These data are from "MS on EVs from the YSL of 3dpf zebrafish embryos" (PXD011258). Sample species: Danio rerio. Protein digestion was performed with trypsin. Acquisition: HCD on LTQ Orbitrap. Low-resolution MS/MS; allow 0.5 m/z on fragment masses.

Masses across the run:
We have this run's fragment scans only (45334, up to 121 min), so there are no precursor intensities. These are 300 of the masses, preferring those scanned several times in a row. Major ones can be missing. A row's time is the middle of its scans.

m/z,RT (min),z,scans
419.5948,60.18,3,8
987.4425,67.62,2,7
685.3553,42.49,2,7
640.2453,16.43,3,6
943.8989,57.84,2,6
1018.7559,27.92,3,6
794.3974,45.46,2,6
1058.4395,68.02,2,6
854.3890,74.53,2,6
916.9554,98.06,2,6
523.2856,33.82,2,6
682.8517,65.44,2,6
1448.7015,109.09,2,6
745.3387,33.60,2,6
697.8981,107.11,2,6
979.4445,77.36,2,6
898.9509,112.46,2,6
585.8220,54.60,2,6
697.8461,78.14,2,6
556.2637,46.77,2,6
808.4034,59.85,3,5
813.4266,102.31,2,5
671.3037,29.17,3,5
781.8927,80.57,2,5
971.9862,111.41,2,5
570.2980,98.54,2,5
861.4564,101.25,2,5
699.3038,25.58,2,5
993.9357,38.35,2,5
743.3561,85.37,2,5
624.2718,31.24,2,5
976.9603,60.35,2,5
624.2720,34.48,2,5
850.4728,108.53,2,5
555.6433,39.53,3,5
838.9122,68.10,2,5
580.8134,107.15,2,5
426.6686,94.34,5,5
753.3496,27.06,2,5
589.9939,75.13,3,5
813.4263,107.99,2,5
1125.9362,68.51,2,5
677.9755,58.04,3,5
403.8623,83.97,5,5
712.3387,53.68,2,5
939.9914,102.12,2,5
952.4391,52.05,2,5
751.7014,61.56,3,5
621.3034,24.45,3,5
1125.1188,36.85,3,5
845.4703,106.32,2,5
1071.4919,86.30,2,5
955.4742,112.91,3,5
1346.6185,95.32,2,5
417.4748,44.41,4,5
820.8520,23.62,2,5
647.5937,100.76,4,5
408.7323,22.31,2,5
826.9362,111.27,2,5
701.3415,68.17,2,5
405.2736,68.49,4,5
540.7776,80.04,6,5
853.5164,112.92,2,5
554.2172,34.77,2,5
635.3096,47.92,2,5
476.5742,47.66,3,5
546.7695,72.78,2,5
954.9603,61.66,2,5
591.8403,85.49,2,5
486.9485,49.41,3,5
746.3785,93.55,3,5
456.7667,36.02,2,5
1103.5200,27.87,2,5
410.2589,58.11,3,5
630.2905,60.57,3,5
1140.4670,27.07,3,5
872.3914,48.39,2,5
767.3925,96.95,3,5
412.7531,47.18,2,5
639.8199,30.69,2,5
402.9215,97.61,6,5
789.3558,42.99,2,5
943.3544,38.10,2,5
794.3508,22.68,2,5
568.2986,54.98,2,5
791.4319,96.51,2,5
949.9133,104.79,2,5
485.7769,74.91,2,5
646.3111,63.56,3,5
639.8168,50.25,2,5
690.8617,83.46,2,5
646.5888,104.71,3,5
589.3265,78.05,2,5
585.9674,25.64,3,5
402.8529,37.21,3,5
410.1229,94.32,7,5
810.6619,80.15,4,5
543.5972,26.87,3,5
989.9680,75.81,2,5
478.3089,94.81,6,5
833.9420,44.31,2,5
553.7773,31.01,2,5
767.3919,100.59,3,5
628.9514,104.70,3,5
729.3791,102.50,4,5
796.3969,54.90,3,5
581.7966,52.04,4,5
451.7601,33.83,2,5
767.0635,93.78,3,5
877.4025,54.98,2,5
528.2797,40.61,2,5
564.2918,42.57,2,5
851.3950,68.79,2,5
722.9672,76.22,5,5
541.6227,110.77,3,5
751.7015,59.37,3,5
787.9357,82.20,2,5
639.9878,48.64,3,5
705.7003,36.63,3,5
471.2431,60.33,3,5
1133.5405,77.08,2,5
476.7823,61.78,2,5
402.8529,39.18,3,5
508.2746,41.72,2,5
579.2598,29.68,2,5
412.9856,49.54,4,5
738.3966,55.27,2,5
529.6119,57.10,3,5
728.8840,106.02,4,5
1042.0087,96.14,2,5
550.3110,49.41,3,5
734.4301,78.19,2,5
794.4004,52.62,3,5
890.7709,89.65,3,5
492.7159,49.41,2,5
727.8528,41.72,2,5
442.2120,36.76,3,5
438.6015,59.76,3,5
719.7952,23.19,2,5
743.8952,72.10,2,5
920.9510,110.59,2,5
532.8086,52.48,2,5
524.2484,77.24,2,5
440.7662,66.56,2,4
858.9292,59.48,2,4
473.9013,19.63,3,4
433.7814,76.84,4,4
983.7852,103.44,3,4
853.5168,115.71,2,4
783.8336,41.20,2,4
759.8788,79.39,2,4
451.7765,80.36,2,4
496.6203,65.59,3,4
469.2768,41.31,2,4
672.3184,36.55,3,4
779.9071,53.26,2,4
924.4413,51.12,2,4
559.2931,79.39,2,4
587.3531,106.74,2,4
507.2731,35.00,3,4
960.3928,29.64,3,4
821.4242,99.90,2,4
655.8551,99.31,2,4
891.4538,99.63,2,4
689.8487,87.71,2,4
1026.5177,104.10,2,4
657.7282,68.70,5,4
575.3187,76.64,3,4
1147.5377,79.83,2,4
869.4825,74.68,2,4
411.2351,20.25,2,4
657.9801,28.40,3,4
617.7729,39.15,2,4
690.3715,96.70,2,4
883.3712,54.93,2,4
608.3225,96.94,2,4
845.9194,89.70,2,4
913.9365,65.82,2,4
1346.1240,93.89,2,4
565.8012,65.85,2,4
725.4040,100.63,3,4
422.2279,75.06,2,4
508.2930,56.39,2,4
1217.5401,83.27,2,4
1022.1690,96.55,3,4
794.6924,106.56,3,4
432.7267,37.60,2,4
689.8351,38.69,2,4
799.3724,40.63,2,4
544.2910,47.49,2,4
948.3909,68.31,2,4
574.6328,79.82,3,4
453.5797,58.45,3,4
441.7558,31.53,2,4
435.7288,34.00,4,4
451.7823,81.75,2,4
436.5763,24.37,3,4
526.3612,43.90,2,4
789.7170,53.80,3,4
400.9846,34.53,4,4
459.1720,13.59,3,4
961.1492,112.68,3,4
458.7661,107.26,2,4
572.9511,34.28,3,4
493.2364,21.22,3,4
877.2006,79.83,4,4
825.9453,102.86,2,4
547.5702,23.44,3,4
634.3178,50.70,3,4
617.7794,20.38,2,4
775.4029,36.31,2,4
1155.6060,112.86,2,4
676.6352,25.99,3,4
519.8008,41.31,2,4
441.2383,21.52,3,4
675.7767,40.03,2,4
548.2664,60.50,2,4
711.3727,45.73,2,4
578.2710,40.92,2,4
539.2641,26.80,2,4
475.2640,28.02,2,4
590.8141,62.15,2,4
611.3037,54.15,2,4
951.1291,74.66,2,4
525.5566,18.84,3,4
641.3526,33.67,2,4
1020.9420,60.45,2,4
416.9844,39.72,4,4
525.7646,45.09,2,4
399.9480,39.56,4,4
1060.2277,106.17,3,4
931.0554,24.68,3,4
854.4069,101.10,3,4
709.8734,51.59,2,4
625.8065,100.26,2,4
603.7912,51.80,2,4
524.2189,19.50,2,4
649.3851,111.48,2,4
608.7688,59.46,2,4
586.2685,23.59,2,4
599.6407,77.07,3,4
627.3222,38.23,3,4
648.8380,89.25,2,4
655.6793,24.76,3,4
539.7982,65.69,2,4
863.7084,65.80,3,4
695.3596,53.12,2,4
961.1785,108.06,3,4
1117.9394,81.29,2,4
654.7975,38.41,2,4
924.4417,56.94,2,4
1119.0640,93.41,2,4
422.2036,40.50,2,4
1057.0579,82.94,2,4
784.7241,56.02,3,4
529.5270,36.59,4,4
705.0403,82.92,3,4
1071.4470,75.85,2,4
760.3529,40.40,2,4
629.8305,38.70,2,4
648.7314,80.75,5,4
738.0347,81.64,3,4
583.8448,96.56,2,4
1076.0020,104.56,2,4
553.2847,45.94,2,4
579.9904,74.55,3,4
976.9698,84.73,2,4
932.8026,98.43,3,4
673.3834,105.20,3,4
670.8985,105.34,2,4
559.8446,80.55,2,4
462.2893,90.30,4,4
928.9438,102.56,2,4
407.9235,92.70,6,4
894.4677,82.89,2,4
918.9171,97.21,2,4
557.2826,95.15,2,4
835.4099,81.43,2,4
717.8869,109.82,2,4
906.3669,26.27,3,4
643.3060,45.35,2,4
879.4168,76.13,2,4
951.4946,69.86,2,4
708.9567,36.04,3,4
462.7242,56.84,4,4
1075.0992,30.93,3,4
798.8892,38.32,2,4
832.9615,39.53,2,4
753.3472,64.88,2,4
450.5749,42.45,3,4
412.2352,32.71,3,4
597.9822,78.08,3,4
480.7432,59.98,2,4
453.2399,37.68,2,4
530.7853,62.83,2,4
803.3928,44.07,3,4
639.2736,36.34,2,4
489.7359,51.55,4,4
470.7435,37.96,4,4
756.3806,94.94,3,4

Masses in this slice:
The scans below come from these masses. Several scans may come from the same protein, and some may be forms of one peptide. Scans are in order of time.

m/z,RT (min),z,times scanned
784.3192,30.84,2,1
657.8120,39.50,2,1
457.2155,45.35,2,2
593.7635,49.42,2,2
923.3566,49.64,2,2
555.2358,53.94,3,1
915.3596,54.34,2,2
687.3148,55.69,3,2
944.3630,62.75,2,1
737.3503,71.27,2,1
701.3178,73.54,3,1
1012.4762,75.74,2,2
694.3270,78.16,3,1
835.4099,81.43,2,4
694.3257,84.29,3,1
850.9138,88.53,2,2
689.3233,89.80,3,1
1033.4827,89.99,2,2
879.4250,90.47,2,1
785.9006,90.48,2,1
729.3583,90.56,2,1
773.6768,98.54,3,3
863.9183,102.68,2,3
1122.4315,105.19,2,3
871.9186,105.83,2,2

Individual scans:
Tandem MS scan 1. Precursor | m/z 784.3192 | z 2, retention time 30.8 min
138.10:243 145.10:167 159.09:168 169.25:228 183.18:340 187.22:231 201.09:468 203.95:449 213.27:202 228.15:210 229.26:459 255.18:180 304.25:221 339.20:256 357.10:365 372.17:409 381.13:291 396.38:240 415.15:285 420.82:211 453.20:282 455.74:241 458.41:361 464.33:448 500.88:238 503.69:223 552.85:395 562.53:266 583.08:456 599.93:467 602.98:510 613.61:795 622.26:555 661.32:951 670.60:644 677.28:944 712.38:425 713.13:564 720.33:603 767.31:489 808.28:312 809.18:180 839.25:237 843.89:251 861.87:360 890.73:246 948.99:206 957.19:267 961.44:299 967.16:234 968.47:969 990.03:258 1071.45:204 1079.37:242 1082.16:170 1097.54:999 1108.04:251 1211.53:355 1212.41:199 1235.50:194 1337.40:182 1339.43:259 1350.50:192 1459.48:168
First choice: EVQNEC[Carbamidomethyl]MNVC[Carbamidomethyl]ER
Match confidence: high
From: Beta-crystallin B1 (crybb1, Q6DGZ8)
Fragment ions:
y8 1097.54
y7 968.47
y5 677.28
y10 2+ 670.60
a2 201.09
b2 229.26
y3 464.33
b3 357.10
y9 1211.53
y6 808.28
b4-H2O 453.20
y10 1339.43
b3-H2O 339.20
y2 304.25
y9 iso1 1212.41
y6 iso1 809.18

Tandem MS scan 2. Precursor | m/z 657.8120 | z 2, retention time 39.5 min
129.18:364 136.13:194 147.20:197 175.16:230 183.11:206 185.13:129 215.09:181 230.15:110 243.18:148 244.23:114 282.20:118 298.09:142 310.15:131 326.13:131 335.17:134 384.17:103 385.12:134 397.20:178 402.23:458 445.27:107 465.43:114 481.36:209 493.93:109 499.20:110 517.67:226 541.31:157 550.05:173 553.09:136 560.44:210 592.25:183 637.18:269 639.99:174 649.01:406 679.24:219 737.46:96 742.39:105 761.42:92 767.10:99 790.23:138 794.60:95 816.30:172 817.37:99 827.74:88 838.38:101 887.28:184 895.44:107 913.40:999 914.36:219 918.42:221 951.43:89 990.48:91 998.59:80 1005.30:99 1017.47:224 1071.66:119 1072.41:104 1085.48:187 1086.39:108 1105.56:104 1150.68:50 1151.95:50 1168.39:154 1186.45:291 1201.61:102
First choice: KTGDPGFMGNYK
Match confidence: high
From: Beta-crystallin B1 (crybb1, Q6DGZ8)
Fragment ions:
y8 913.40
b4 402.23
prec-H2O 2+ 649.01
y1-H2O 129.18
y11 1186.45
y8 iso1 914.36
y4 or b5-H2O 481.36
y1 147.20
imm Y 136.13
y10 1085.48
y7 816.30
b11 1168.39
b4-NH3 385.12
y2 310.15
b2 230.15
b5 499.20
y10 iso1 1086.39
b4-H2O 384.17
b10 1005.30
b11-H2O 1150.68

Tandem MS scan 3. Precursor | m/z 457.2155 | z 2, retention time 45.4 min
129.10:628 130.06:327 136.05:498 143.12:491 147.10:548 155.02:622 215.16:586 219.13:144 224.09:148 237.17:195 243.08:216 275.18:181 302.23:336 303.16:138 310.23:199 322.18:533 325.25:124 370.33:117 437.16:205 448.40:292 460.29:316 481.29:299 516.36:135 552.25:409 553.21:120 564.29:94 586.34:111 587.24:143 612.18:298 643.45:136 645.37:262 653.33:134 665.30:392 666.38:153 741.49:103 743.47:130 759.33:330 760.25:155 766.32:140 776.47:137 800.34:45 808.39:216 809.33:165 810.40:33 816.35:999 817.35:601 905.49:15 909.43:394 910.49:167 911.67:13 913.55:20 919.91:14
Relative to scan 2, this peptide measures about 401.19 Da lighter. Shared peaks include that scan's y1, y2 and y7.
First choice: PGFMGNYK
Match confidence: high
From: Beta-crystallin B1 (crybb1, Q6DGZ8)
Fragment ions:
y7 816.35
y1-H2O 129.10
b2 155.02
y7 iso1 817.35
y1 147.10
imm Y 136.05
b3 302.23
y6 759.33
y4 481.29
y5 612.18
prec-H2O 2+ 448.40
y2 310.23
y6 iso1 760.25
b6-NH3 587.24
b6-H2O 586.34

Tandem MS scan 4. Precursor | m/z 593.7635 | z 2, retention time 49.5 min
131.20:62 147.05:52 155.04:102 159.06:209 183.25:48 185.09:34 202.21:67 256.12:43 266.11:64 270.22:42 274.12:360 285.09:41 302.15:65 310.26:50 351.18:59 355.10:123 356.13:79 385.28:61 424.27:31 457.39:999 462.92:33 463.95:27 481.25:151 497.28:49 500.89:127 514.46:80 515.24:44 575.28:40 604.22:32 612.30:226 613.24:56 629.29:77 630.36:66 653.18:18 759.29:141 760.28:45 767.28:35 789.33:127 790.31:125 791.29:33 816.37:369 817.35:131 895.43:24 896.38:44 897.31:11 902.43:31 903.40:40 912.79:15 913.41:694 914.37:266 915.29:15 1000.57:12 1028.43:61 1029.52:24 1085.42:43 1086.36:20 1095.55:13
Against scan 2, the neutral mass is about 128.10 Da lighter. The peaks in common include that scan's y1, y2, y7, y8 and y10. Shifted by that mass: scan 2's b4 to 274.12 (b3 here).
First choice: TGDPGFMGNYK
Match confidence: high
From: Beta-crystallin B1 (crybb1, Q6DGZ8)
Fragment ions:
y8 2+ 457.39
y8 913.41
y7 816.37
b3 274.12
y8 iso1 914.37
y5 612.30
b2 159.06
y4 481.25
y6 759.29
y7 iso1 817.35
a2 131.20
y9 1028.43
y5 iso1 613.24
y1 147.05
y2 310.26
y6 iso1 760.28
y8-NH3 896.38
y10 1085.42
b3-H2O 256.12
b6 575.28
y3 424.27
y8-H2O 895.43
y9 iso1 1029.52
y10 iso1 1086.36
y8-NH3 iso1 897.31

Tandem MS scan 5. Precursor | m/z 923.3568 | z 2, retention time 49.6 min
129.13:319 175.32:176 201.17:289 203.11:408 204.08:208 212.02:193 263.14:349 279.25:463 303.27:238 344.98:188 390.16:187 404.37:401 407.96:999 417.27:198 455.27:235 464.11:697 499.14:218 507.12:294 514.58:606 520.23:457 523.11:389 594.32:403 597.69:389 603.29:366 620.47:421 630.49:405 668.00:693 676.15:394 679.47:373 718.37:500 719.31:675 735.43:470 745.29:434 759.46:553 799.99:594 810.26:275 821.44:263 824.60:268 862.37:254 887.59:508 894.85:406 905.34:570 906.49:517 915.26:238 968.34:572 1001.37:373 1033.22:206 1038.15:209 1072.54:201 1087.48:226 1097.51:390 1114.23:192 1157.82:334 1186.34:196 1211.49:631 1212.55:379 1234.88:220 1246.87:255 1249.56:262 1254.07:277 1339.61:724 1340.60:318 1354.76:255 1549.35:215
Against scan 1, the neutral mass is about 278.08 Da heavier. Shared peaks include scan 1's y3, y7, y8, y9 and y10. Moved by the same mass: scan 1's b2 to 507.12 (b4 here).
First choice: MM[Oxidation]EVQNEC[Carbamidomethyl]MNVC[Carbamidomethyl]ER
Match confidence: low
Competing matches: M[Oxidation]MEVQNEC[Carbamidomethyl]MNVC[Carbamidomethyl]ER - low
The doubt is over which residue is modified.
From: Beta-crystallin B1 (crybb1, Q6DGZ8)
Fragment ions (top candidate):
b3 407.96
y10 1339.61
y3 464.11
y9 1211.49
y7 968.34
b2 279.25
y8 1097.51
y9 iso1 1212.55
y10 iso1 1340.60
b4 507.12
prec-NH3 2+ 915.26
b8 1038.15
b3-H2O 390.16
y1 175.32

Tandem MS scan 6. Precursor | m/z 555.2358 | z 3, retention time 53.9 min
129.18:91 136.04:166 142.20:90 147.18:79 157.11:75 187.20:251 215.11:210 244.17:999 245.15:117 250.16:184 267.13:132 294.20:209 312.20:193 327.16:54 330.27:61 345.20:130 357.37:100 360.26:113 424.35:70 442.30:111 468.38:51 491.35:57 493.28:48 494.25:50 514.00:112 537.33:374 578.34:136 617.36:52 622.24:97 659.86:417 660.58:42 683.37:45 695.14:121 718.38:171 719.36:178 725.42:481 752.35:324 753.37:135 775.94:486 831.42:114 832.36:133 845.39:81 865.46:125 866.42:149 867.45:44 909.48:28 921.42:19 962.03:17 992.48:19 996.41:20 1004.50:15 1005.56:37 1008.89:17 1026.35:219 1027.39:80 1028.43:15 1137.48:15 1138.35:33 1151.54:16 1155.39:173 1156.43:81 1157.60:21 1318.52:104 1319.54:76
First choice: ITMYEC[Carbamidomethyl]EDMMGRK
Match confidence: high
From: Beta-crystallin A2 (cryba2a, Q6IQU2)
Fragment ions:
y12 2+ 775.94
y11 2+ 725.42
y10 2+ 659.86
a2 187.20
y8 1026.35
b2 215.11
y9 1155.39
imm Y 136.04
y7 866.42
y9 2+ or b9-H2O 2+ 578.34
y3 360.26
y8 2+ 514.00
y10 1318.52
y5 622.24
y1-H2O 129.18
y9 iso1 1156.43
y8 iso1 1027.39
y1 147.18
y10 iso1 1319.54
y4 491.35
y7 iso1 867.45
y9-NH3 1138.35

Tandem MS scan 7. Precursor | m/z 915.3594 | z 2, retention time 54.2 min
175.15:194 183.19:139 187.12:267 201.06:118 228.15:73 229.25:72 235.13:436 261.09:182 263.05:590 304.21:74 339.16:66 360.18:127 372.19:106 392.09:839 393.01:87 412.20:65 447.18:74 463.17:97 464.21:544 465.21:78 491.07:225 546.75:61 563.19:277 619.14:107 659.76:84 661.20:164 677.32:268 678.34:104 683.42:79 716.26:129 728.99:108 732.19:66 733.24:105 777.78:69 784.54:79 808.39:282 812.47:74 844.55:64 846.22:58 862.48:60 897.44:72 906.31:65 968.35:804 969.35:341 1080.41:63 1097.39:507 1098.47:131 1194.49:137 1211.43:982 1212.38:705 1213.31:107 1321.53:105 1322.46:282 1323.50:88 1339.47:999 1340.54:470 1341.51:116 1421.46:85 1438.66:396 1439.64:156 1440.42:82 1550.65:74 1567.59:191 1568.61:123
Against scan 1, the neutral mass is about 262.08 Da heavier. The peaks in common include that scan's y2, y3, y5, y6, y7, y8, y9 and y10. Moved by the same mass: that scan's b2 to 491.07 (b4 here), b3 to 619.14 (b5 here).
First choice: MMEVQNEC[Carbamidomethyl]MNVC[Carbamidomethyl]ER
Match confidence: high
From: Beta-crystallin B1 (crybb1, Q6DGZ8)
Fragment ions:
y10 1339.47
y9 1211.43
b3 392.09
y7 968.35
y9 iso1 1212.38
b2 263.05
y3 464.21
y8 1097.39
y10 iso1 1340.54
a2 235.13
y11 1438.66
y7 iso1 969.35
y10-NH3 1322.46
y6 808.39
y4 563.19
y5 677.32
b4 491.07
y1 175.15
y12 1567.59
y10-H2O 2+ 661.20
y11 iso1 1439.64
y9-NH3 1194.49
y8 iso1 1098.47
b6-NH3 716.26
y12 iso1 1568.61
b5 619.14
y10-H2O 1321.53
b6 733.24
y5 iso1 678.34
a4 463.17
y10-NH3 iso1 1323.50
b3 iso1 393.01
y11-NH3 1421.46
y12 2+ 784.54
y3 iso1 465.21
y12-NH3 1550.65
y2 304.21
y3-NH3 447.18
prec-H2O 2+ 906.31
y8-NH3 1080.41
b7 862.48

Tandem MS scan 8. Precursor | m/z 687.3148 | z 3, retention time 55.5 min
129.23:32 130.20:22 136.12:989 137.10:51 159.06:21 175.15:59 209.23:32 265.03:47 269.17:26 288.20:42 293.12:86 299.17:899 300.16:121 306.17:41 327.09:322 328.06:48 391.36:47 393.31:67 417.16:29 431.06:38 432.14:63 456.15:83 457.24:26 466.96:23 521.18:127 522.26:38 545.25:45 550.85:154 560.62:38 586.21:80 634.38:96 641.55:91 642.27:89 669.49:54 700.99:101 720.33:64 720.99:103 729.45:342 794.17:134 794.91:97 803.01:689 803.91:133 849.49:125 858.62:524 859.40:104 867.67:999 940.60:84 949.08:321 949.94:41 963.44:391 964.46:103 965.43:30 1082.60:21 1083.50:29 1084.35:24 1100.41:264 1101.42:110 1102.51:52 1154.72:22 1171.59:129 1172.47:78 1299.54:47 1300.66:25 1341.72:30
First choice: YYEFGTQAHSNQIQSMR
Match confidence: high
From: Beta-crystallin A2 (cryba2a, Q6IQU2)
Fragment ions:
y15 2+ 867.67
imm Y 136.12
a2 299.17
y14 2+ 803.01
y8 963.44
y13 2+ 729.45
b2 327.09
y16 2+ 949.08
y9 1100.41
y9 2+ 550.85
y10 1171.59
y4 521.18
y9 iso1 1101.42
y8 iso1 964.46
y12 2+ 700.99
y5 634.38
b5-H2O or y11-NH3 2+ 642.27
b3 456.15
y10 2+ 586.21
y10 iso1 1172.47
y3 393.31
y13-H2O 2+ 720.33
y1 175.15
y11 1299.54
y2-H2O 288.20
y2 306.17
y4 iso1 522.26
y9-NH3 1083.50
b3 iso1 457.24
y11 iso1 1300.66
y9-NH3 iso1 1084.35

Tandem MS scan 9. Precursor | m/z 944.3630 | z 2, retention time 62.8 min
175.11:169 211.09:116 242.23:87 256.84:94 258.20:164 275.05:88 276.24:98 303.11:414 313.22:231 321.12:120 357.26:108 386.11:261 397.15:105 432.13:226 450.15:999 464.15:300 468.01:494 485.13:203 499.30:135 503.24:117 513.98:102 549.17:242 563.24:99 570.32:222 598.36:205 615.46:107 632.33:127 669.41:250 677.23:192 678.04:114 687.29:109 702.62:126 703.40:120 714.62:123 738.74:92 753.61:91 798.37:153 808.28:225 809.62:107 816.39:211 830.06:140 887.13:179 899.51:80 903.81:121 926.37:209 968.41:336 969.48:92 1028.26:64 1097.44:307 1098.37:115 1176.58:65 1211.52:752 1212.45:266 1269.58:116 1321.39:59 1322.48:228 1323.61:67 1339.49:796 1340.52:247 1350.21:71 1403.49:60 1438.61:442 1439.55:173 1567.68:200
Relative to scan 7, this peptide measures about 58.01 Da heavier. Recurring here: scan 7's y4, y6, y7, y8, y9, y10, y11 and y12. Shifted by that mass: scan 7's b2 to 321.12, b3 to 450.15, b4 to 549.17.
First choice: [Acetyl]-MM[Oxidation]EVQNEC[Carbamidomethyl]MNVC[Carbamidomethyl]ER
Match confidence: low
Competing matches: [Acetyl]-M[Oxidation]MEVQNEC[Carbamidomethyl]MNVC[Carbamidomethyl]ER - very low
The doubt is over which residue is modified.
From: Beta-crystallin B1 (crybb1, Q6DGZ8), if the peptide is right
Fragment ions (top candidate):
b3 450.15
y10 1339.49
y9 1211.52
y11 1438.61
b2-H2O 303.11
y7 968.41
y8 1097.44
y3 464.15
y9 iso1 1212.45
y10 iso1 1340.52
b4 549.17
y10-NH3 1322.48
b3-H2O 432.13
y6 808.28
y12 1567.68
y5 or b5 677.23
y11 iso1 1439.55
y1 175.11
b2 321.12
y8 iso1 1098.37
y4 563.24
y7 iso1 969.48
y10-NH3 iso1 1323.61
y10-H2O 1321.39

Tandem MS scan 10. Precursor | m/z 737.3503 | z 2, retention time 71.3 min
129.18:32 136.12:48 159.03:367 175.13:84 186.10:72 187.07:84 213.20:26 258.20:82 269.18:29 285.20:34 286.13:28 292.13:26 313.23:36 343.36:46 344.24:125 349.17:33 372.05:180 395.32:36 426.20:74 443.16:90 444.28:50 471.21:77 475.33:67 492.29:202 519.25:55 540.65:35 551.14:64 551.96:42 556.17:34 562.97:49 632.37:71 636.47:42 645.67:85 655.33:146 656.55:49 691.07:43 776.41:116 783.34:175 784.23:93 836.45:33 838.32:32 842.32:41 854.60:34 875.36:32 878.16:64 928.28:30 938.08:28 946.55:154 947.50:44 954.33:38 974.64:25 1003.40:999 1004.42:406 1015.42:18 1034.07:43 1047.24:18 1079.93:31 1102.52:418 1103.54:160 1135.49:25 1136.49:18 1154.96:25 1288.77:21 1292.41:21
First choice: GGAWVGYQYPGYR
Match confidence: high
From: Beta-crystallin B1 (crybb1, Q6DGZ8)
Fragment ions:
y8 1003.40
y9 1102.52
y8 iso1 1004.42
imm W 159.03
y4 492.29
b4 372.05
y6 783.34
y9 iso1 1103.54
y7 946.55
y5 655.33
a4 344.24
y6 iso1 784.23
a5 443.16
y1 175.13
b5 471.21
b3 186.10
imm Y 136.12
y7 iso1 947.50
y3 395.32
b11 1136.49

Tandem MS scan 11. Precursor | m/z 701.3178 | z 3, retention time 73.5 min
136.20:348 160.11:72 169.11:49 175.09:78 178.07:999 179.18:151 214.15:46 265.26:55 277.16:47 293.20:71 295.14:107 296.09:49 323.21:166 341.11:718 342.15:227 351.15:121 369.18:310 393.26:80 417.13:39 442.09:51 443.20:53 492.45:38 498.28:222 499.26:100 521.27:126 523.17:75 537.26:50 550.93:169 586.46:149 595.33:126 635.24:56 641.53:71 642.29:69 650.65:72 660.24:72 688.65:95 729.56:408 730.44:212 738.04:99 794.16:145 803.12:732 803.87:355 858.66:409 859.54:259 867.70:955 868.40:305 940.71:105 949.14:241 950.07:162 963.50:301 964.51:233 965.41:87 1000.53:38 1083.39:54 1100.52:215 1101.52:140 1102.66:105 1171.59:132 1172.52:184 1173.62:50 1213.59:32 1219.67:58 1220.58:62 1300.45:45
Relative to scan 8, the neutral mass is about 42.01 Da heavier. Recurring here: scan 8's y9, y9 2+, y10, y10 2+, y13 2+, y14 2+, y15 2+ and y16 2+. Shifted by that mass: that scan's b2 to 369.18, b3 to 498.28.
First choice: [Acetyl]-YYEFGTQAHSNQIQSMR
Match confidence: fairly high
From: Beta-crystallin A2 (cryba2a, Q6IQU2)
Fragment ions:
a1 178.07
y15 2+ 867.70
y14 2+ 803.12
a2 341.11
y15-H2O 2+ 858.66
y13 2+ 729.56
imm Y 136.20
b2 369.18
y8 963.50
y16 2+ 949.14
b3 498.28
y9 1100.52
y9 2+ 550.93
b4 2+ 323.21
y10 2+ 586.46
y9 iso1 1101.52
y10 1171.59
y4 521.27
b2-H2O 351.15
b3 iso1 499.26
y3 393.26
y1 175.09
y11-H2O 2+ 641.53

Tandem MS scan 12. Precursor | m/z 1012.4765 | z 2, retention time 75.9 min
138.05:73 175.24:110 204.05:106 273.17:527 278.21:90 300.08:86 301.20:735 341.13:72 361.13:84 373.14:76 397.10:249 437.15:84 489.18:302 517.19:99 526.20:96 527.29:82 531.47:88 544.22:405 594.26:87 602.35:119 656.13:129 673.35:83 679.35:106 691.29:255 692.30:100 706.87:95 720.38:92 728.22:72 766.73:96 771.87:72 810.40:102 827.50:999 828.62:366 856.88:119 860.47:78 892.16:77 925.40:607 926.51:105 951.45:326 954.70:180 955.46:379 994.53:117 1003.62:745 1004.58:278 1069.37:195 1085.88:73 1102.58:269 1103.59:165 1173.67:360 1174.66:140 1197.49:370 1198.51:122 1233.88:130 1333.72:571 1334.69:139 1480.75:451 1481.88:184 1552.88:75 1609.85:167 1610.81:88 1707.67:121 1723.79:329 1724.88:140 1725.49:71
First choice: HYNEFC[Carbamidomethyl]AFQPQIQSVR
Match confidence: high
From: Beta-crystallin B1 (crybb1, Q6DGZ8)
Fragment ions:
y7 827.50
prec-H2O 2+ 1003.62
b2 301.20
b15 2+ 925.40
y11 1333.72
a2 273.17
y12 1480.75
b4 544.22
y8 955.46
b9 1197.49
y7 iso1 828.62
y10 1173.67
y14 1723.79
y4 489.18
y9 1102.58
b5 691.29
b3-H2O 397.10
b8 1069.37
y12 iso1 1481.88
y13 1609.85
y9 iso1 1103.59
y14 iso1 1724.88
y10 iso1 1174.66
y11 iso1 1334.69
b9 iso1 1198.51
y5 602.35
y1 175.24
y7-NH3 810.40
b5 iso1 692.30
b4-H2O 526.20
y13 iso1 1610.81
y3 361.13
b5-H2O 673.35

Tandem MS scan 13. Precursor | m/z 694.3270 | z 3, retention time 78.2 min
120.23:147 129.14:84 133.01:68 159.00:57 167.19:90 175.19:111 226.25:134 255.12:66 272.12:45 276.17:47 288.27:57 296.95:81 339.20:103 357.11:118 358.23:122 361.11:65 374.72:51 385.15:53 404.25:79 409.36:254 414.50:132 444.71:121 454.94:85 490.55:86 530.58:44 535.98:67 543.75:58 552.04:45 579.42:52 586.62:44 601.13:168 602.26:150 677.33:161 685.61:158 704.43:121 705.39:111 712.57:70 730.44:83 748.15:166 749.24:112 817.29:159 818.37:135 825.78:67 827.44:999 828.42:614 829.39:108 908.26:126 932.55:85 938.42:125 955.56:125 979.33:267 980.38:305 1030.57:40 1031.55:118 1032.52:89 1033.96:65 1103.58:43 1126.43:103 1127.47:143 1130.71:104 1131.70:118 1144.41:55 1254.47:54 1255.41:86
First choice: H[Carbamidomethyl]YNEFC[Carbamidomethyl]AFQPQIQSVR
Match confidence: low
Competing matches: [Carbamidomethyl]-HYNEFC[Carbamidomethyl]AFQPQIQSVR - very low
The doubt is over which residue is modified.
From: Beta-crystallin B1 (crybb1, Q6DGZ8), if the peptide is right
Fragment ions (top candidate):
y7 827.44
y7 iso1 828.42
b7 979.33
b4 601.13
b5 748.15
imm F 120.23
y7 2+ 414.50
b6 908.26
y8-NH3 938.42
y8 955.56
b2 358.23
y1 175.19
b8 1126.43
b6 2+ or b3-NH3 454.94
y6 730.44
y3 361.11
b9 1254.47
b5 2+ 374.72
y9 2+ 552.04

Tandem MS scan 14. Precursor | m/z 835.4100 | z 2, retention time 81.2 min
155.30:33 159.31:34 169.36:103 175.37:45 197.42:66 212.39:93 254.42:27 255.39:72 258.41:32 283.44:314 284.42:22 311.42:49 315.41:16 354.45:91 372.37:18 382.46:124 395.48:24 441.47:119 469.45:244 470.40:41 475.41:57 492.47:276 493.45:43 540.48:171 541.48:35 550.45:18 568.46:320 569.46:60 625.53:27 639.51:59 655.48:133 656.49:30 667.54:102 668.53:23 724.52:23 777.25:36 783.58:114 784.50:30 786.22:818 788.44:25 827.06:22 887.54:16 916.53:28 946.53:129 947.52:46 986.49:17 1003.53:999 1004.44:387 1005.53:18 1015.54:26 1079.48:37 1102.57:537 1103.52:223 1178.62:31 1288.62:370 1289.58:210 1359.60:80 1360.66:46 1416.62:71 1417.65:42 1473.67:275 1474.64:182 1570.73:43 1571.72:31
Compared with scan 10, the neutral mass is about 196.12 Da heavier. Recurring here: that scan's y1, y3, y4, y5, y6, y7, y8 and y9. Moved by the same mass: scan 10's b3 to 382.46 (b5 here), b4 to 568.46 (b6 here), b5 to 667.54 (b7 here).
First choice: VPGGAWVGYQYPGYR
Match confidence: high
From: Beta-crystallin B1 (crybb1, Q6DGZ8)
Fragment ions:
y8 1003.53
y14 2+ 786.22
y9 1102.57
y8 iso1 1004.44
y10 1288.62
b6 568.46
a4 283.44
y4 492.47
y13 1473.67
y9 iso1 1103.52
y10 iso1 1289.58
y13 iso1 1474.64
a6 540.48
y5 655.48
y7 946.53
b5 382.46
y6 783.58
a2 169.36
b7 667.54
a5 354.45
y11 1359.60
y12 1416.62
b2 197.42
b6 iso1 569.46
a7 639.51
y4-NH3 475.41
b4 311.42
y11 iso1 1360.66
y7 iso1 947.52
y1 175.37
y4 iso1 493.45
y14 1570.73
y12 iso1 1417.65
imm W 159.31
y14 iso1 1571.72
b11 1178.62
y6 iso1 784.50
y5 iso1 656.49
b3 254.42
b10 1015.54
y3 395.48
b8 724.52
b7 iso1 668.53
b6-H2O 550.45
y8-NH3 986.49
b9 887.54

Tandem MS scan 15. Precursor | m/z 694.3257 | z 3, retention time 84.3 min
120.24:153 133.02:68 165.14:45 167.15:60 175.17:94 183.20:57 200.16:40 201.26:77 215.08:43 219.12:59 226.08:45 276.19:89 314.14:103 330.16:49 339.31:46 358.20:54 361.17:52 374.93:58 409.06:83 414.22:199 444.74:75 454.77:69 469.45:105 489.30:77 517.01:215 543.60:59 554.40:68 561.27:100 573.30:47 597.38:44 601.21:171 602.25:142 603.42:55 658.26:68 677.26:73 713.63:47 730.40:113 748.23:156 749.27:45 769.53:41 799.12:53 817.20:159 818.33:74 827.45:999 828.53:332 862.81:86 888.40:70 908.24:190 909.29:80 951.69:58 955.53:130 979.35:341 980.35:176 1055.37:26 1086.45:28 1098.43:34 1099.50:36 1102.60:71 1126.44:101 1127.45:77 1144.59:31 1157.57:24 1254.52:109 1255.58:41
First choice: [Carbamidomethyl]-HYNEFC[Carbamidomethyl]AFQPQIQSVR
Match confidence: low
Competing matches: H[Carbamidomethyl]YNEFC[Carbamidomethyl]AFQPQIQSVR - very low
The doubt is over which residue is modified.
From: Beta-crystallin B1 (crybb1, Q6DGZ8), if the peptide is right
Fragment ions (top candidate):
y7 827.45
b7 979.35
y7 iso1 828.53
y7 2+ 414.22
b6 908.24
b7 iso1 980.35
b4 601.21
b5 748.23
imm F 120.24
y8 955.53
y6 730.40
b9 1254.52
y8-H2O 2+ 469.45
b8 1126.44
y1 175.17
y14 2+ 862.81
b6 iso1 909.29
b8 iso1 1127.45
y4 489.30
y9 1102.60
b6 2+ 454.77
a1 167.15
b2 358.20
y3 361.17
a2 330.16
b5 iso1 749.27
b9 iso1 1255.58

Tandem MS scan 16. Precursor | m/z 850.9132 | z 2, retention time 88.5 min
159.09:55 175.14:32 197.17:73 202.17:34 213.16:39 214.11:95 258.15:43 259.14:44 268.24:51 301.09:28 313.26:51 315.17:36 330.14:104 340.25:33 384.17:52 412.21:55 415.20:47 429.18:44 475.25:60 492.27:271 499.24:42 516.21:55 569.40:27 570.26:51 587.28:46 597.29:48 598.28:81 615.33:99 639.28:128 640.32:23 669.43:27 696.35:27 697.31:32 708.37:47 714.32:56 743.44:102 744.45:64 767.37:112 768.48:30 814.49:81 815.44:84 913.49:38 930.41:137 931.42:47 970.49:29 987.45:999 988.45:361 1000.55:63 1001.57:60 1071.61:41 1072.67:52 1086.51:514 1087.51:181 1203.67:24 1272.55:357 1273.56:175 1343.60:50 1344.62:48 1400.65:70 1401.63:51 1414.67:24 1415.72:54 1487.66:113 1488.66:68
First choice: VNSGAWVGYQFPGYR
Match confidence: high
From: Beta-crystallin A2 (cryba2a, Q6IQU2)
Fragment ions:
y8 987.45
y9 1086.51
y8 iso1 988.45
y10 1272.55
y4 492.27
y9 iso1 1087.51
y10 iso1 1273.56
y7 930.41
y5 639.28
y13 1487.66
y6 767.37
a4 330.14
a8 743.44
b6 615.33
b2 214.11
b6-NH3 598.28
b2-NH3 197.17
y12 1400.65
y13 iso1 1488.66
y4-NH3 475.25
b7 714.32
imm W 159.09
b5-NH3 412.21
y12 iso1 1401.63
y11 1343.60
b6-H2O 597.29
y11 iso1 1344.62
y7 iso1 931.42
a6 587.28
b5 429.18
y7-NH3 913.49
b4-H2O 340.25
y1 175.14
b7-NH3 697.31
y6 iso1 768.48
y8-NH3 970.49
b3 301.09
b7-H2O 696.35
y5 iso1 640.32

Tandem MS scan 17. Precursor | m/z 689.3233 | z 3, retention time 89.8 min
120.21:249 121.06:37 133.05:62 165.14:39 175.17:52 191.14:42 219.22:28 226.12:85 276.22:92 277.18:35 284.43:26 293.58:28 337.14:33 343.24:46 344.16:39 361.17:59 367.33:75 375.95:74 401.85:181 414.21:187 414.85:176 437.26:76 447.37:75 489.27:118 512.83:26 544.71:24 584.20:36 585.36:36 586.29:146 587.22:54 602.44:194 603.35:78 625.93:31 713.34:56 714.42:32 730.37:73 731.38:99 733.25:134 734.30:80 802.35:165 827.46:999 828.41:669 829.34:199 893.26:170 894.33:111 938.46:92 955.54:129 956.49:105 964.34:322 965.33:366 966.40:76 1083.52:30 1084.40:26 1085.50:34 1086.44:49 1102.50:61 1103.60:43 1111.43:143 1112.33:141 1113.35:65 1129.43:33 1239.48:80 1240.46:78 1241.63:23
First choice: no reliable match

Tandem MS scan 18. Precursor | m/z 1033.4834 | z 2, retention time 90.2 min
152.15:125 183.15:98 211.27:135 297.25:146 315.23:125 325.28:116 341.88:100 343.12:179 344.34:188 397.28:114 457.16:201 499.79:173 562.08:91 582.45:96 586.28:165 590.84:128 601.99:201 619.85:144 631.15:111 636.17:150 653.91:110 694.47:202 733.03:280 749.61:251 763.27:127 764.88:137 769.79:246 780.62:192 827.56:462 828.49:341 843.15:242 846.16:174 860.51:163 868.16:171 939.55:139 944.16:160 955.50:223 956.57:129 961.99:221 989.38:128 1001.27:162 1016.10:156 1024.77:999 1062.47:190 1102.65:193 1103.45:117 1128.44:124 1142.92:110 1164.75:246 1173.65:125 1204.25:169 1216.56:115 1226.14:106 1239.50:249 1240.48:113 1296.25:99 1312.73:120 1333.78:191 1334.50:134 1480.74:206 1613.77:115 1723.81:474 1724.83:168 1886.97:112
Compared with scan 12, this peptide measures about 42.01 Da heavier. Recurring here: that scan's y7, y8, y9, y10, y11, y12 and y14. Moved by the same mass: that scan's b2 to 343.12, b4 to 586.28, b9 to 1239.50.
First choice: [Acetyl]-HYNEFC[Carbamidomethyl]AFQPQIQSVR
Match confidence: fairly high
From: Beta-crystallin B1 (crybb1, Q6DGZ8)
Fragment ions:
prec-H2O 2+ 1024.77
y14 1723.81
y7 827.56
b11 2+ 733.03
b9 1239.50
y8 955.50
y12 1480.74
b3 457.16
y9 1102.65
y11 1333.78
b2 343.12
y14 iso1 1724.83
b4 586.28
y15 2+ 944.16
y8 iso1 956.57
a2 315.23
y10 1173.65
a1 152.15
b9 iso1 1240.48
y15 1886.97

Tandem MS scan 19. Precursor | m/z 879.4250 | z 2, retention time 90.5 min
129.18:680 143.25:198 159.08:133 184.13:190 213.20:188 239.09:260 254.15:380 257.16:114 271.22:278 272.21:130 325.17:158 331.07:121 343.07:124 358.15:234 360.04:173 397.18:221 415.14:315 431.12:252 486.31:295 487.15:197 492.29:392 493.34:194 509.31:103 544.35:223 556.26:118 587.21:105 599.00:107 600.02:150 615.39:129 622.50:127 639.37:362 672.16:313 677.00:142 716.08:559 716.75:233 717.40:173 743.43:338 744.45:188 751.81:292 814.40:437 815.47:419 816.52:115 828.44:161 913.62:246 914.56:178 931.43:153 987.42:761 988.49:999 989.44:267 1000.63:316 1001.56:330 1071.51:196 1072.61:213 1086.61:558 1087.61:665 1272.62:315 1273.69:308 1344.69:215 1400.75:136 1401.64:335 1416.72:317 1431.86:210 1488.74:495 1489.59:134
Relative to scan 16, the neutral mass is about 57.02 Da heavier. The peaks in common include that scan's y4, y5, y8, y9, y10 and y12. Shifted by that mass: scan 16's b2 to 271.22, b3 to 358.15, b5 to 486.31.
First choice: [Carbamidomethyl]-VNSGAWVGYQFPGYR
Match confidence: medium
From: Beta-crystallin A2 (cryba2a, Q6IQU2), if the peptide is right
Fragment ions:
y8 987.42
a1 129.18
y9 1086.61
y4 492.29
b2-NH3 254.15
y5 639.37
y10 1272.62
b4 415.14
y11 2+ or b6 672.16
y10 iso1 1273.69
b5 486.31
b2 271.22
b3 358.15
b4-H2O 397.18
b8 828.44
y12 1400.75
imm W 159.08

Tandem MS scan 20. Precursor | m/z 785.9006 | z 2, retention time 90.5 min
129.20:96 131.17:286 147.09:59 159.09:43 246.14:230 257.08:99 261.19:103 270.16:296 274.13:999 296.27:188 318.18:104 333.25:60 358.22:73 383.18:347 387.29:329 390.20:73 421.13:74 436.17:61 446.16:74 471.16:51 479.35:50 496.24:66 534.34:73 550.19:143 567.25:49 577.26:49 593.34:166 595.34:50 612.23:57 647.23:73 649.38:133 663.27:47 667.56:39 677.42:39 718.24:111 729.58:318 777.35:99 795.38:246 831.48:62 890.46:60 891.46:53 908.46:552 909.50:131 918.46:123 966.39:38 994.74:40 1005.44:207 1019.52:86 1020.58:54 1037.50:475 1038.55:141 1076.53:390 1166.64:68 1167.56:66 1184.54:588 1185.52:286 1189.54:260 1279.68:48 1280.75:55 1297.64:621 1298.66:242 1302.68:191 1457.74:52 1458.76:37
First choice: IC[Carbamidomethyl]LFELSDFKGNK
Match confidence: high
From: Beta-crystallin B1 (crybb1, Q6DGZ8)
Fragment ions:
b2 274.13
y11 1297.64
y10 1184.54
y8 908.46
y9 1037.50
b3 387.29
y12 2+ 729.58
y10 iso1 1185.52
y7 795.38
y11 iso1 1298.66
a2 246.14
y5 593.34
y9 iso1 1038.55
y11 2+ 649.38
y8 iso1 909.50
y3 318.18
y2 261.19
b2-NH3 257.08
y9-H2O 1019.52
y4 446.16
b4 534.34
y10-H2O 1166.64
y8-H2O 890.46
y1 147.09
y11-NH3 1280.75
y9-H2O iso1 1020.58
y12 1457.74
y11-H2O 1279.68
b5 663.27
y12 iso1 1458.76

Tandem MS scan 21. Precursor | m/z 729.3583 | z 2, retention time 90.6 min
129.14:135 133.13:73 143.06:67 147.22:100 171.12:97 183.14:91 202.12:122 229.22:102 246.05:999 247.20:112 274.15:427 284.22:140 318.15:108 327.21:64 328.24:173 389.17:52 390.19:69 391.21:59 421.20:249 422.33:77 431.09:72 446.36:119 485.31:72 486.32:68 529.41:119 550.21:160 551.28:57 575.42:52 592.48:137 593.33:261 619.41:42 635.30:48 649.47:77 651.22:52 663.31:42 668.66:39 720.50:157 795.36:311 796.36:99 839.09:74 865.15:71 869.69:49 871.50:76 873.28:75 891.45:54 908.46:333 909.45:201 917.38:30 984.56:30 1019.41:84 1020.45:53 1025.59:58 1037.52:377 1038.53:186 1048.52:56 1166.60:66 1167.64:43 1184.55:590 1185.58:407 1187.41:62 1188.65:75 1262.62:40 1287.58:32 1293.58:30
Against scan 20, this peptide measures about 113.08 Da lighter. Shared peaks include scan 20's y3, y4, y5, y7, y8, y9, y10 and y11 2+. Shifted by that mass: that scan's b3 to 274.15 (b2 here), b4 to 421.20 (b3 here), b5 to 550.21 (b4 here).
First choice: C[Carbamidomethyl]LFELSDFKGNK
Match confidence: high
From: Beta-crystallin B1 (crybb1, Q6DGZ8)
Fragment ions:
a2 246.05
y10 1184.55
b2 274.15
y10 iso1 1185.58
y9 1037.52
y8 908.46
y7 795.36
y5 593.33
b3 421.20
y8 iso1 909.45
y9 iso1 1038.53
b4 550.21
prec-H2O 2+ 720.50
y1-H2O 129.14
y4 446.36
y3 318.15
y1 147.22
y7 iso1 796.36
y9-H2O 1019.41
b3 iso1 422.33
y11 2+ 649.47
a1 133.13
y10-H2O 1166.60
b4 iso1 551.28
y8-NH3 891.45
y5-H2O 575.42
a5 635.30
b5 663.31
b11-H2O 1293.58

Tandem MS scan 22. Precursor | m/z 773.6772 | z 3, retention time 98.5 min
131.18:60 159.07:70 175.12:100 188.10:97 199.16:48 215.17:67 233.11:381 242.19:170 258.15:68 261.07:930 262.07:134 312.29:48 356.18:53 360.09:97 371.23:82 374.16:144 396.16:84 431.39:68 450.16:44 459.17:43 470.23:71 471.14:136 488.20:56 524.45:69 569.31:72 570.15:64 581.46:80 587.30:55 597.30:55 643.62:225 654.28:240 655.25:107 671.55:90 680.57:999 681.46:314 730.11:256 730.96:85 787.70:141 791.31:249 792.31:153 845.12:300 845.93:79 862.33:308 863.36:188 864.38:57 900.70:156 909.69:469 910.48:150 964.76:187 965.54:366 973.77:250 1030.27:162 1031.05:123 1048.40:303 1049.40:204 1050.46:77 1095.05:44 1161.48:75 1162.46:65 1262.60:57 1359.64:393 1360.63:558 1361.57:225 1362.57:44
First choice: MEIQEDDVPTLWAHGFC[Carbamidomethyl]DR
Match confidence: high
From: Beta-crystallin B1 (crybb1, Q6DGZ8)
Fragment ions:
y11 2+ 680.57
b2 261.07
y15 2+ 909.69
y11 1359.64
a2 233.11
y7 862.33
y8 1048.40
y14 2+ 845.12
y12 2+ or y18 3+ 730.11
y16 2+ 973.77
y6 791.31
y5 654.28
y8 iso1 1049.40
y7 iso1 863.36
y17 2+ 1030.27
y6 iso1 792.31
b3 374.16
y13 2+ 787.70
y5 iso1 655.25
y1 175.12
y6 2+ 396.16
y9 2+ 581.46
y9 1161.48
imm W 159.07
y9 iso1 1162.46
y10 1262.60
y4 597.30
b3-H2O 356.18
y3 450.16

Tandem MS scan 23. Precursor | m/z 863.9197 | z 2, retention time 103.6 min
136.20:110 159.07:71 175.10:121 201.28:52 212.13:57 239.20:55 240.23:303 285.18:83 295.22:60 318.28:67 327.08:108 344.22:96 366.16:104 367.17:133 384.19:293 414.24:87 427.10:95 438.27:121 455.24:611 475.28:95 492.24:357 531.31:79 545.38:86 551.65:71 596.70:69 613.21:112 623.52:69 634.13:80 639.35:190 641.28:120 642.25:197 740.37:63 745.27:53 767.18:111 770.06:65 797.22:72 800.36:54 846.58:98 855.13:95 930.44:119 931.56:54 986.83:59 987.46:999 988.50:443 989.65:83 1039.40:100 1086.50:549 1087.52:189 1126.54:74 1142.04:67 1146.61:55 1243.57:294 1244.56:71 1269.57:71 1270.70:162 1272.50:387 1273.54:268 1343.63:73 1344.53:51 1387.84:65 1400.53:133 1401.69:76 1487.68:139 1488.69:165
Compared with scan 16, this peptide measures about 26.01 Da heavier. The peaks in common include scan 16's y5, y7, y8, y9, y10, y11, y12 and y13. Shifted by that mass: scan 16's b2 to 240.23, b3 to 327.08, b5 to 455.24, b6 to 641.28, b7 to 740.37.
First choice: [Delta:H(2)C(2)]-VNSGAWVGYQFPGYR
Match confidence: fairly high
From: Beta-crystallin A2 (cryba2a, Q6IQU2)
Fragment ions:
y8 987.46
b5 455.24
y9 1086.50
y8 iso1 988.50
y10 1272.50
y4 492.24
b2 240.23
b4 384.19
y10 iso1 1273.54
y5 639.35
y9 iso1 1087.52
y13 1487.68
b4-NH3 367.17
y12 1400.53
y1 175.10
b5-NH3 438.27
b6 641.28
y7 930.44
a6 613.21
imm Y 136.20
b3 327.08
b4-H2O 366.16
y4-NH3 475.28
prec-H2O 2+ 855.13
y12 iso1 1401.69
y11 1343.63
imm W 159.07
b7 740.37
a2 212.13
y7 iso1 931.56
y11 iso1 1344.53

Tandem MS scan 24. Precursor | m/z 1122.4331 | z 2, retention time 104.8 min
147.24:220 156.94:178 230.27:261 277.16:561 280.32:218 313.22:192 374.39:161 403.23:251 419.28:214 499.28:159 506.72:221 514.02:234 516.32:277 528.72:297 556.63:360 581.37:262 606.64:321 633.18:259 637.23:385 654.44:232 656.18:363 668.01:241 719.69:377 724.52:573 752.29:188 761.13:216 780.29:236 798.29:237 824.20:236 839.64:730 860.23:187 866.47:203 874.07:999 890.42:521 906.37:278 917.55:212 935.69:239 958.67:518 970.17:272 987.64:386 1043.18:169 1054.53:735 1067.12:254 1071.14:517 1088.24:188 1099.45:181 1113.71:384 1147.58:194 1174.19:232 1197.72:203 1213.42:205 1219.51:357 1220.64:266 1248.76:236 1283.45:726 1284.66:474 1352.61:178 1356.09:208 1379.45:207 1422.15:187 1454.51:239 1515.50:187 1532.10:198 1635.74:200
First choice: FEMC[Carbamidomethyl]DDYPSLM[Oxidation]AMGWC[Carbamidomethyl]SK
Match confidence: medium
Competing matches: FEMC[Carbamidomethyl]DDYPSLMAM[Oxidation]GWC[Carbamidomethyl]SK - very low
The doubt is over which residue is modified.
From: Beta-crystallin A2 (cryba2a, Q6IQU2)
Fragment ions (top candidate):
y11 1283.45
b2 277.16
y5 637.23
prec-H2O 2+ 1113.71
b6 798.29
b6-H2O 780.29
y1 147.24
y9 1099.45

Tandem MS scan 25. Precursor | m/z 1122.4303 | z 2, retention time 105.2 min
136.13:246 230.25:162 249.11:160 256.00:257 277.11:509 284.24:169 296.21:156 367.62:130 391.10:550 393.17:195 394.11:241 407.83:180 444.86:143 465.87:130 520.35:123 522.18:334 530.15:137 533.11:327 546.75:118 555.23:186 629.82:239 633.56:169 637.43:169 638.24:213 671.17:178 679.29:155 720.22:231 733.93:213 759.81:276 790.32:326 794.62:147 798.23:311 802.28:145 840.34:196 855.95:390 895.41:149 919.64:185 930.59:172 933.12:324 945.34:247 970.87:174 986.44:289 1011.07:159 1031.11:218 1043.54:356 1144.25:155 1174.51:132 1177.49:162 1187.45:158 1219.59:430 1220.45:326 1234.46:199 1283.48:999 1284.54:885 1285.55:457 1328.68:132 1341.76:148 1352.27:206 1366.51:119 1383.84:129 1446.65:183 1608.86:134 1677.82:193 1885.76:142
First choice: FEMC[Carbamidomethyl]DDYPSLMAM[Oxidation]GWC[Carbamidomethyl]SK
Match confidence: low
Competing matches: FEMC[Carbamidomethyl]DDYPSLM[Oxidation]AMGWC[Carbamidomethyl]SK - low
The doubt is over which residue is modified.
From: Beta-crystallin A2 (cryba2a, Q6IQU2)
Fragment ions (top candidate):
y11 1283.48
y11 iso1 1284.54
b2 277.11
b6 798.23
y8 986.44
imm Y 136.13
y3 394.11
y12 1446.65
y5 637.43
a2 249.11

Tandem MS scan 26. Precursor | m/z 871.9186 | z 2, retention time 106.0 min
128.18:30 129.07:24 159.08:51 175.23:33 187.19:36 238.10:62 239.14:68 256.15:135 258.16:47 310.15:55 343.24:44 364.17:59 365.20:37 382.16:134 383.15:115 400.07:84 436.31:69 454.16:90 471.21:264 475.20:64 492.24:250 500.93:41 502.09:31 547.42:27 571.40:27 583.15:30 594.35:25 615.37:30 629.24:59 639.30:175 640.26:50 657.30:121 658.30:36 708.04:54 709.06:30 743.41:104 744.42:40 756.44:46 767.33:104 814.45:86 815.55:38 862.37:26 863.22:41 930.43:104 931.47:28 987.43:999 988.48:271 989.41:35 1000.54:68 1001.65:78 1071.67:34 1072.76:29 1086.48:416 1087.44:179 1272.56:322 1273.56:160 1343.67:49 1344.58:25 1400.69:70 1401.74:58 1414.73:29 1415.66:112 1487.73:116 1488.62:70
Against scan 16, this peptide measures about 42.01 Da heavier. Recurring here: scan 16's y6, y7, y8, y9, y10, y11, y12 and y13. Moved by the same mass: that scan's b2 to 256.15, b3 to 343.24, b5 to 471.21, b6 to 657.30, b7 to 756.44.
First choice: [Acetyl]-VNSGAWVGYQFPGYR
Match confidence: low
From: Beta-crystallin A2 (cryba2a, Q6IQU2), if the peptide is right
Fragment ions:
y8 987.43
y9 1086.48
y10 1272.56
y8 iso1 988.48
b5 471.21
y4 492.24
y5 or b6-H2O 639.30
y10 iso1 1273.56
b2 256.15
b4-H2O 382.16
b6 657.30
y13 1487.73
y6 767.33
y7 930.43
b5-NH3 454.16
b4 400.07
y13 iso1 1488.62
y12 1400.69
b2-NH3 239.14
y4-NH3 475.20
b2-H2O 238.10
a6 629.24
y12 iso1 1401.74
imm W 159.08
y11 1343.67
b7 756.44
b3 343.24
b6 iso1 658.30
y1 175.23
y7 iso1 931.47
y11 iso1 1344.58

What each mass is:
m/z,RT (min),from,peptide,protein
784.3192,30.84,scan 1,EVQNEC[Carbamidomethyl]MNVC[Carbamidomethyl]ER,crybb1
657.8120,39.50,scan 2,KTGDPGFMGNYK,crybb1
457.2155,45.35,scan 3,PGFMGNYK,crybb1
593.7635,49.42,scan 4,TGDPGFMGNYK,crybb1
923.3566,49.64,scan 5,MM[Oxidation]EVQNEC[Carbamidomethyl]MNVC[Carbamidomethyl]ER (site uncertain),crybb1
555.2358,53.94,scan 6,ITMYEC[Carbamidomethyl]EDMMGRK,cryba2a
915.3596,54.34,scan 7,MMEVQNEC[Carbamidomethyl]MNVC[Carbamidomethyl]ER,crybb1
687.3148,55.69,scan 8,YYEFGTQAHSNQIQSMR,cryba2a
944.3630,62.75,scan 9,[Acetyl]-MM[Oxidation]EVQNEC[Carbamidomethyl]MNVC[Carbamidomethyl]ER (uncertain),"crybb1, if the peptide is right"
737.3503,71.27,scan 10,GGAWVGYQYPGYR,crybb1
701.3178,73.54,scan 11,[Acetyl]-YYEFGTQAHSNQIQSMR,cryba2a
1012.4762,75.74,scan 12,HYNEFC[Carbamidomethyl]AFQPQIQSVR,crybb1
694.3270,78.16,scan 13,H[Carbamidomethyl]YNEFC[Carbamidomethyl]AFQPQIQSVR (only a guess),"crybb1, if the peptide is right"
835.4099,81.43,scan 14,VPGGAWVGYQYPGYR,crybb1
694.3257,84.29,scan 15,[Carbamidomethyl]-HYNEFC[Carbamidomethyl]AFQPQIQSVR (only a guess),"crybb1, if the peptide is right"
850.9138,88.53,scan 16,VNSGAWVGYQFPGYR,cryba2a
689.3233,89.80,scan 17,unlabelled,-
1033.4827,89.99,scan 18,[Acetyl]-HYNEFC[Carbamidomethyl]AFQPQIQSVR,crybb1
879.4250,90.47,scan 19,[Carbamidomethyl]-VNSGAWVGYQFPGYR (uncertain),"cryba2a, if the peptide is right"
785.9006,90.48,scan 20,IC[Carbamidomethyl]LFELSDFKGNK,crybb1
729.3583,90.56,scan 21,C[Carbamidomethyl]LFELSDFKGNK,crybb1
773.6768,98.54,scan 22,MEIQEDDVPTLWAHGFC[Carbamidomethyl]DR,crybb1
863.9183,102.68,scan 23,[Delta:H(2)C(2)]-VNSGAWVGYQFPGYR,cryba2a
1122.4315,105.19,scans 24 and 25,FEMC[Carbamidomethyl]DDYPSLM[Oxidation]AMGWC[Carbamidomethyl]SK (site uncertain),cryba2a
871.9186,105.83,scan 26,[Acetyl]-VNSGAWVGYQFPGYR (uncertain),"cryba2a, if the peptide is right"

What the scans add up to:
- Scans 1, 2, 3, 4, 5, 7, 10, 12, 14, 18, 20, 21 and 22: 11 peptides of Beta-crystallin B1 (crybb1, Q6DGZ8). These scans cover residues 31-42, 55-68, 133-164, 170-184 and 197-212 of its 232 residues. Scans 9, 13 and 15 may belong here too.
- Scans 6, 8, 11, 16, 23, 24 and 25: 4 peptides of Beta-crystallin A2 (cryba2a, Q6IQU2). These scans cover residues 108-138, 145-159 and 177-193 of its 197 residues. Scans 19 and 26 may belong here too.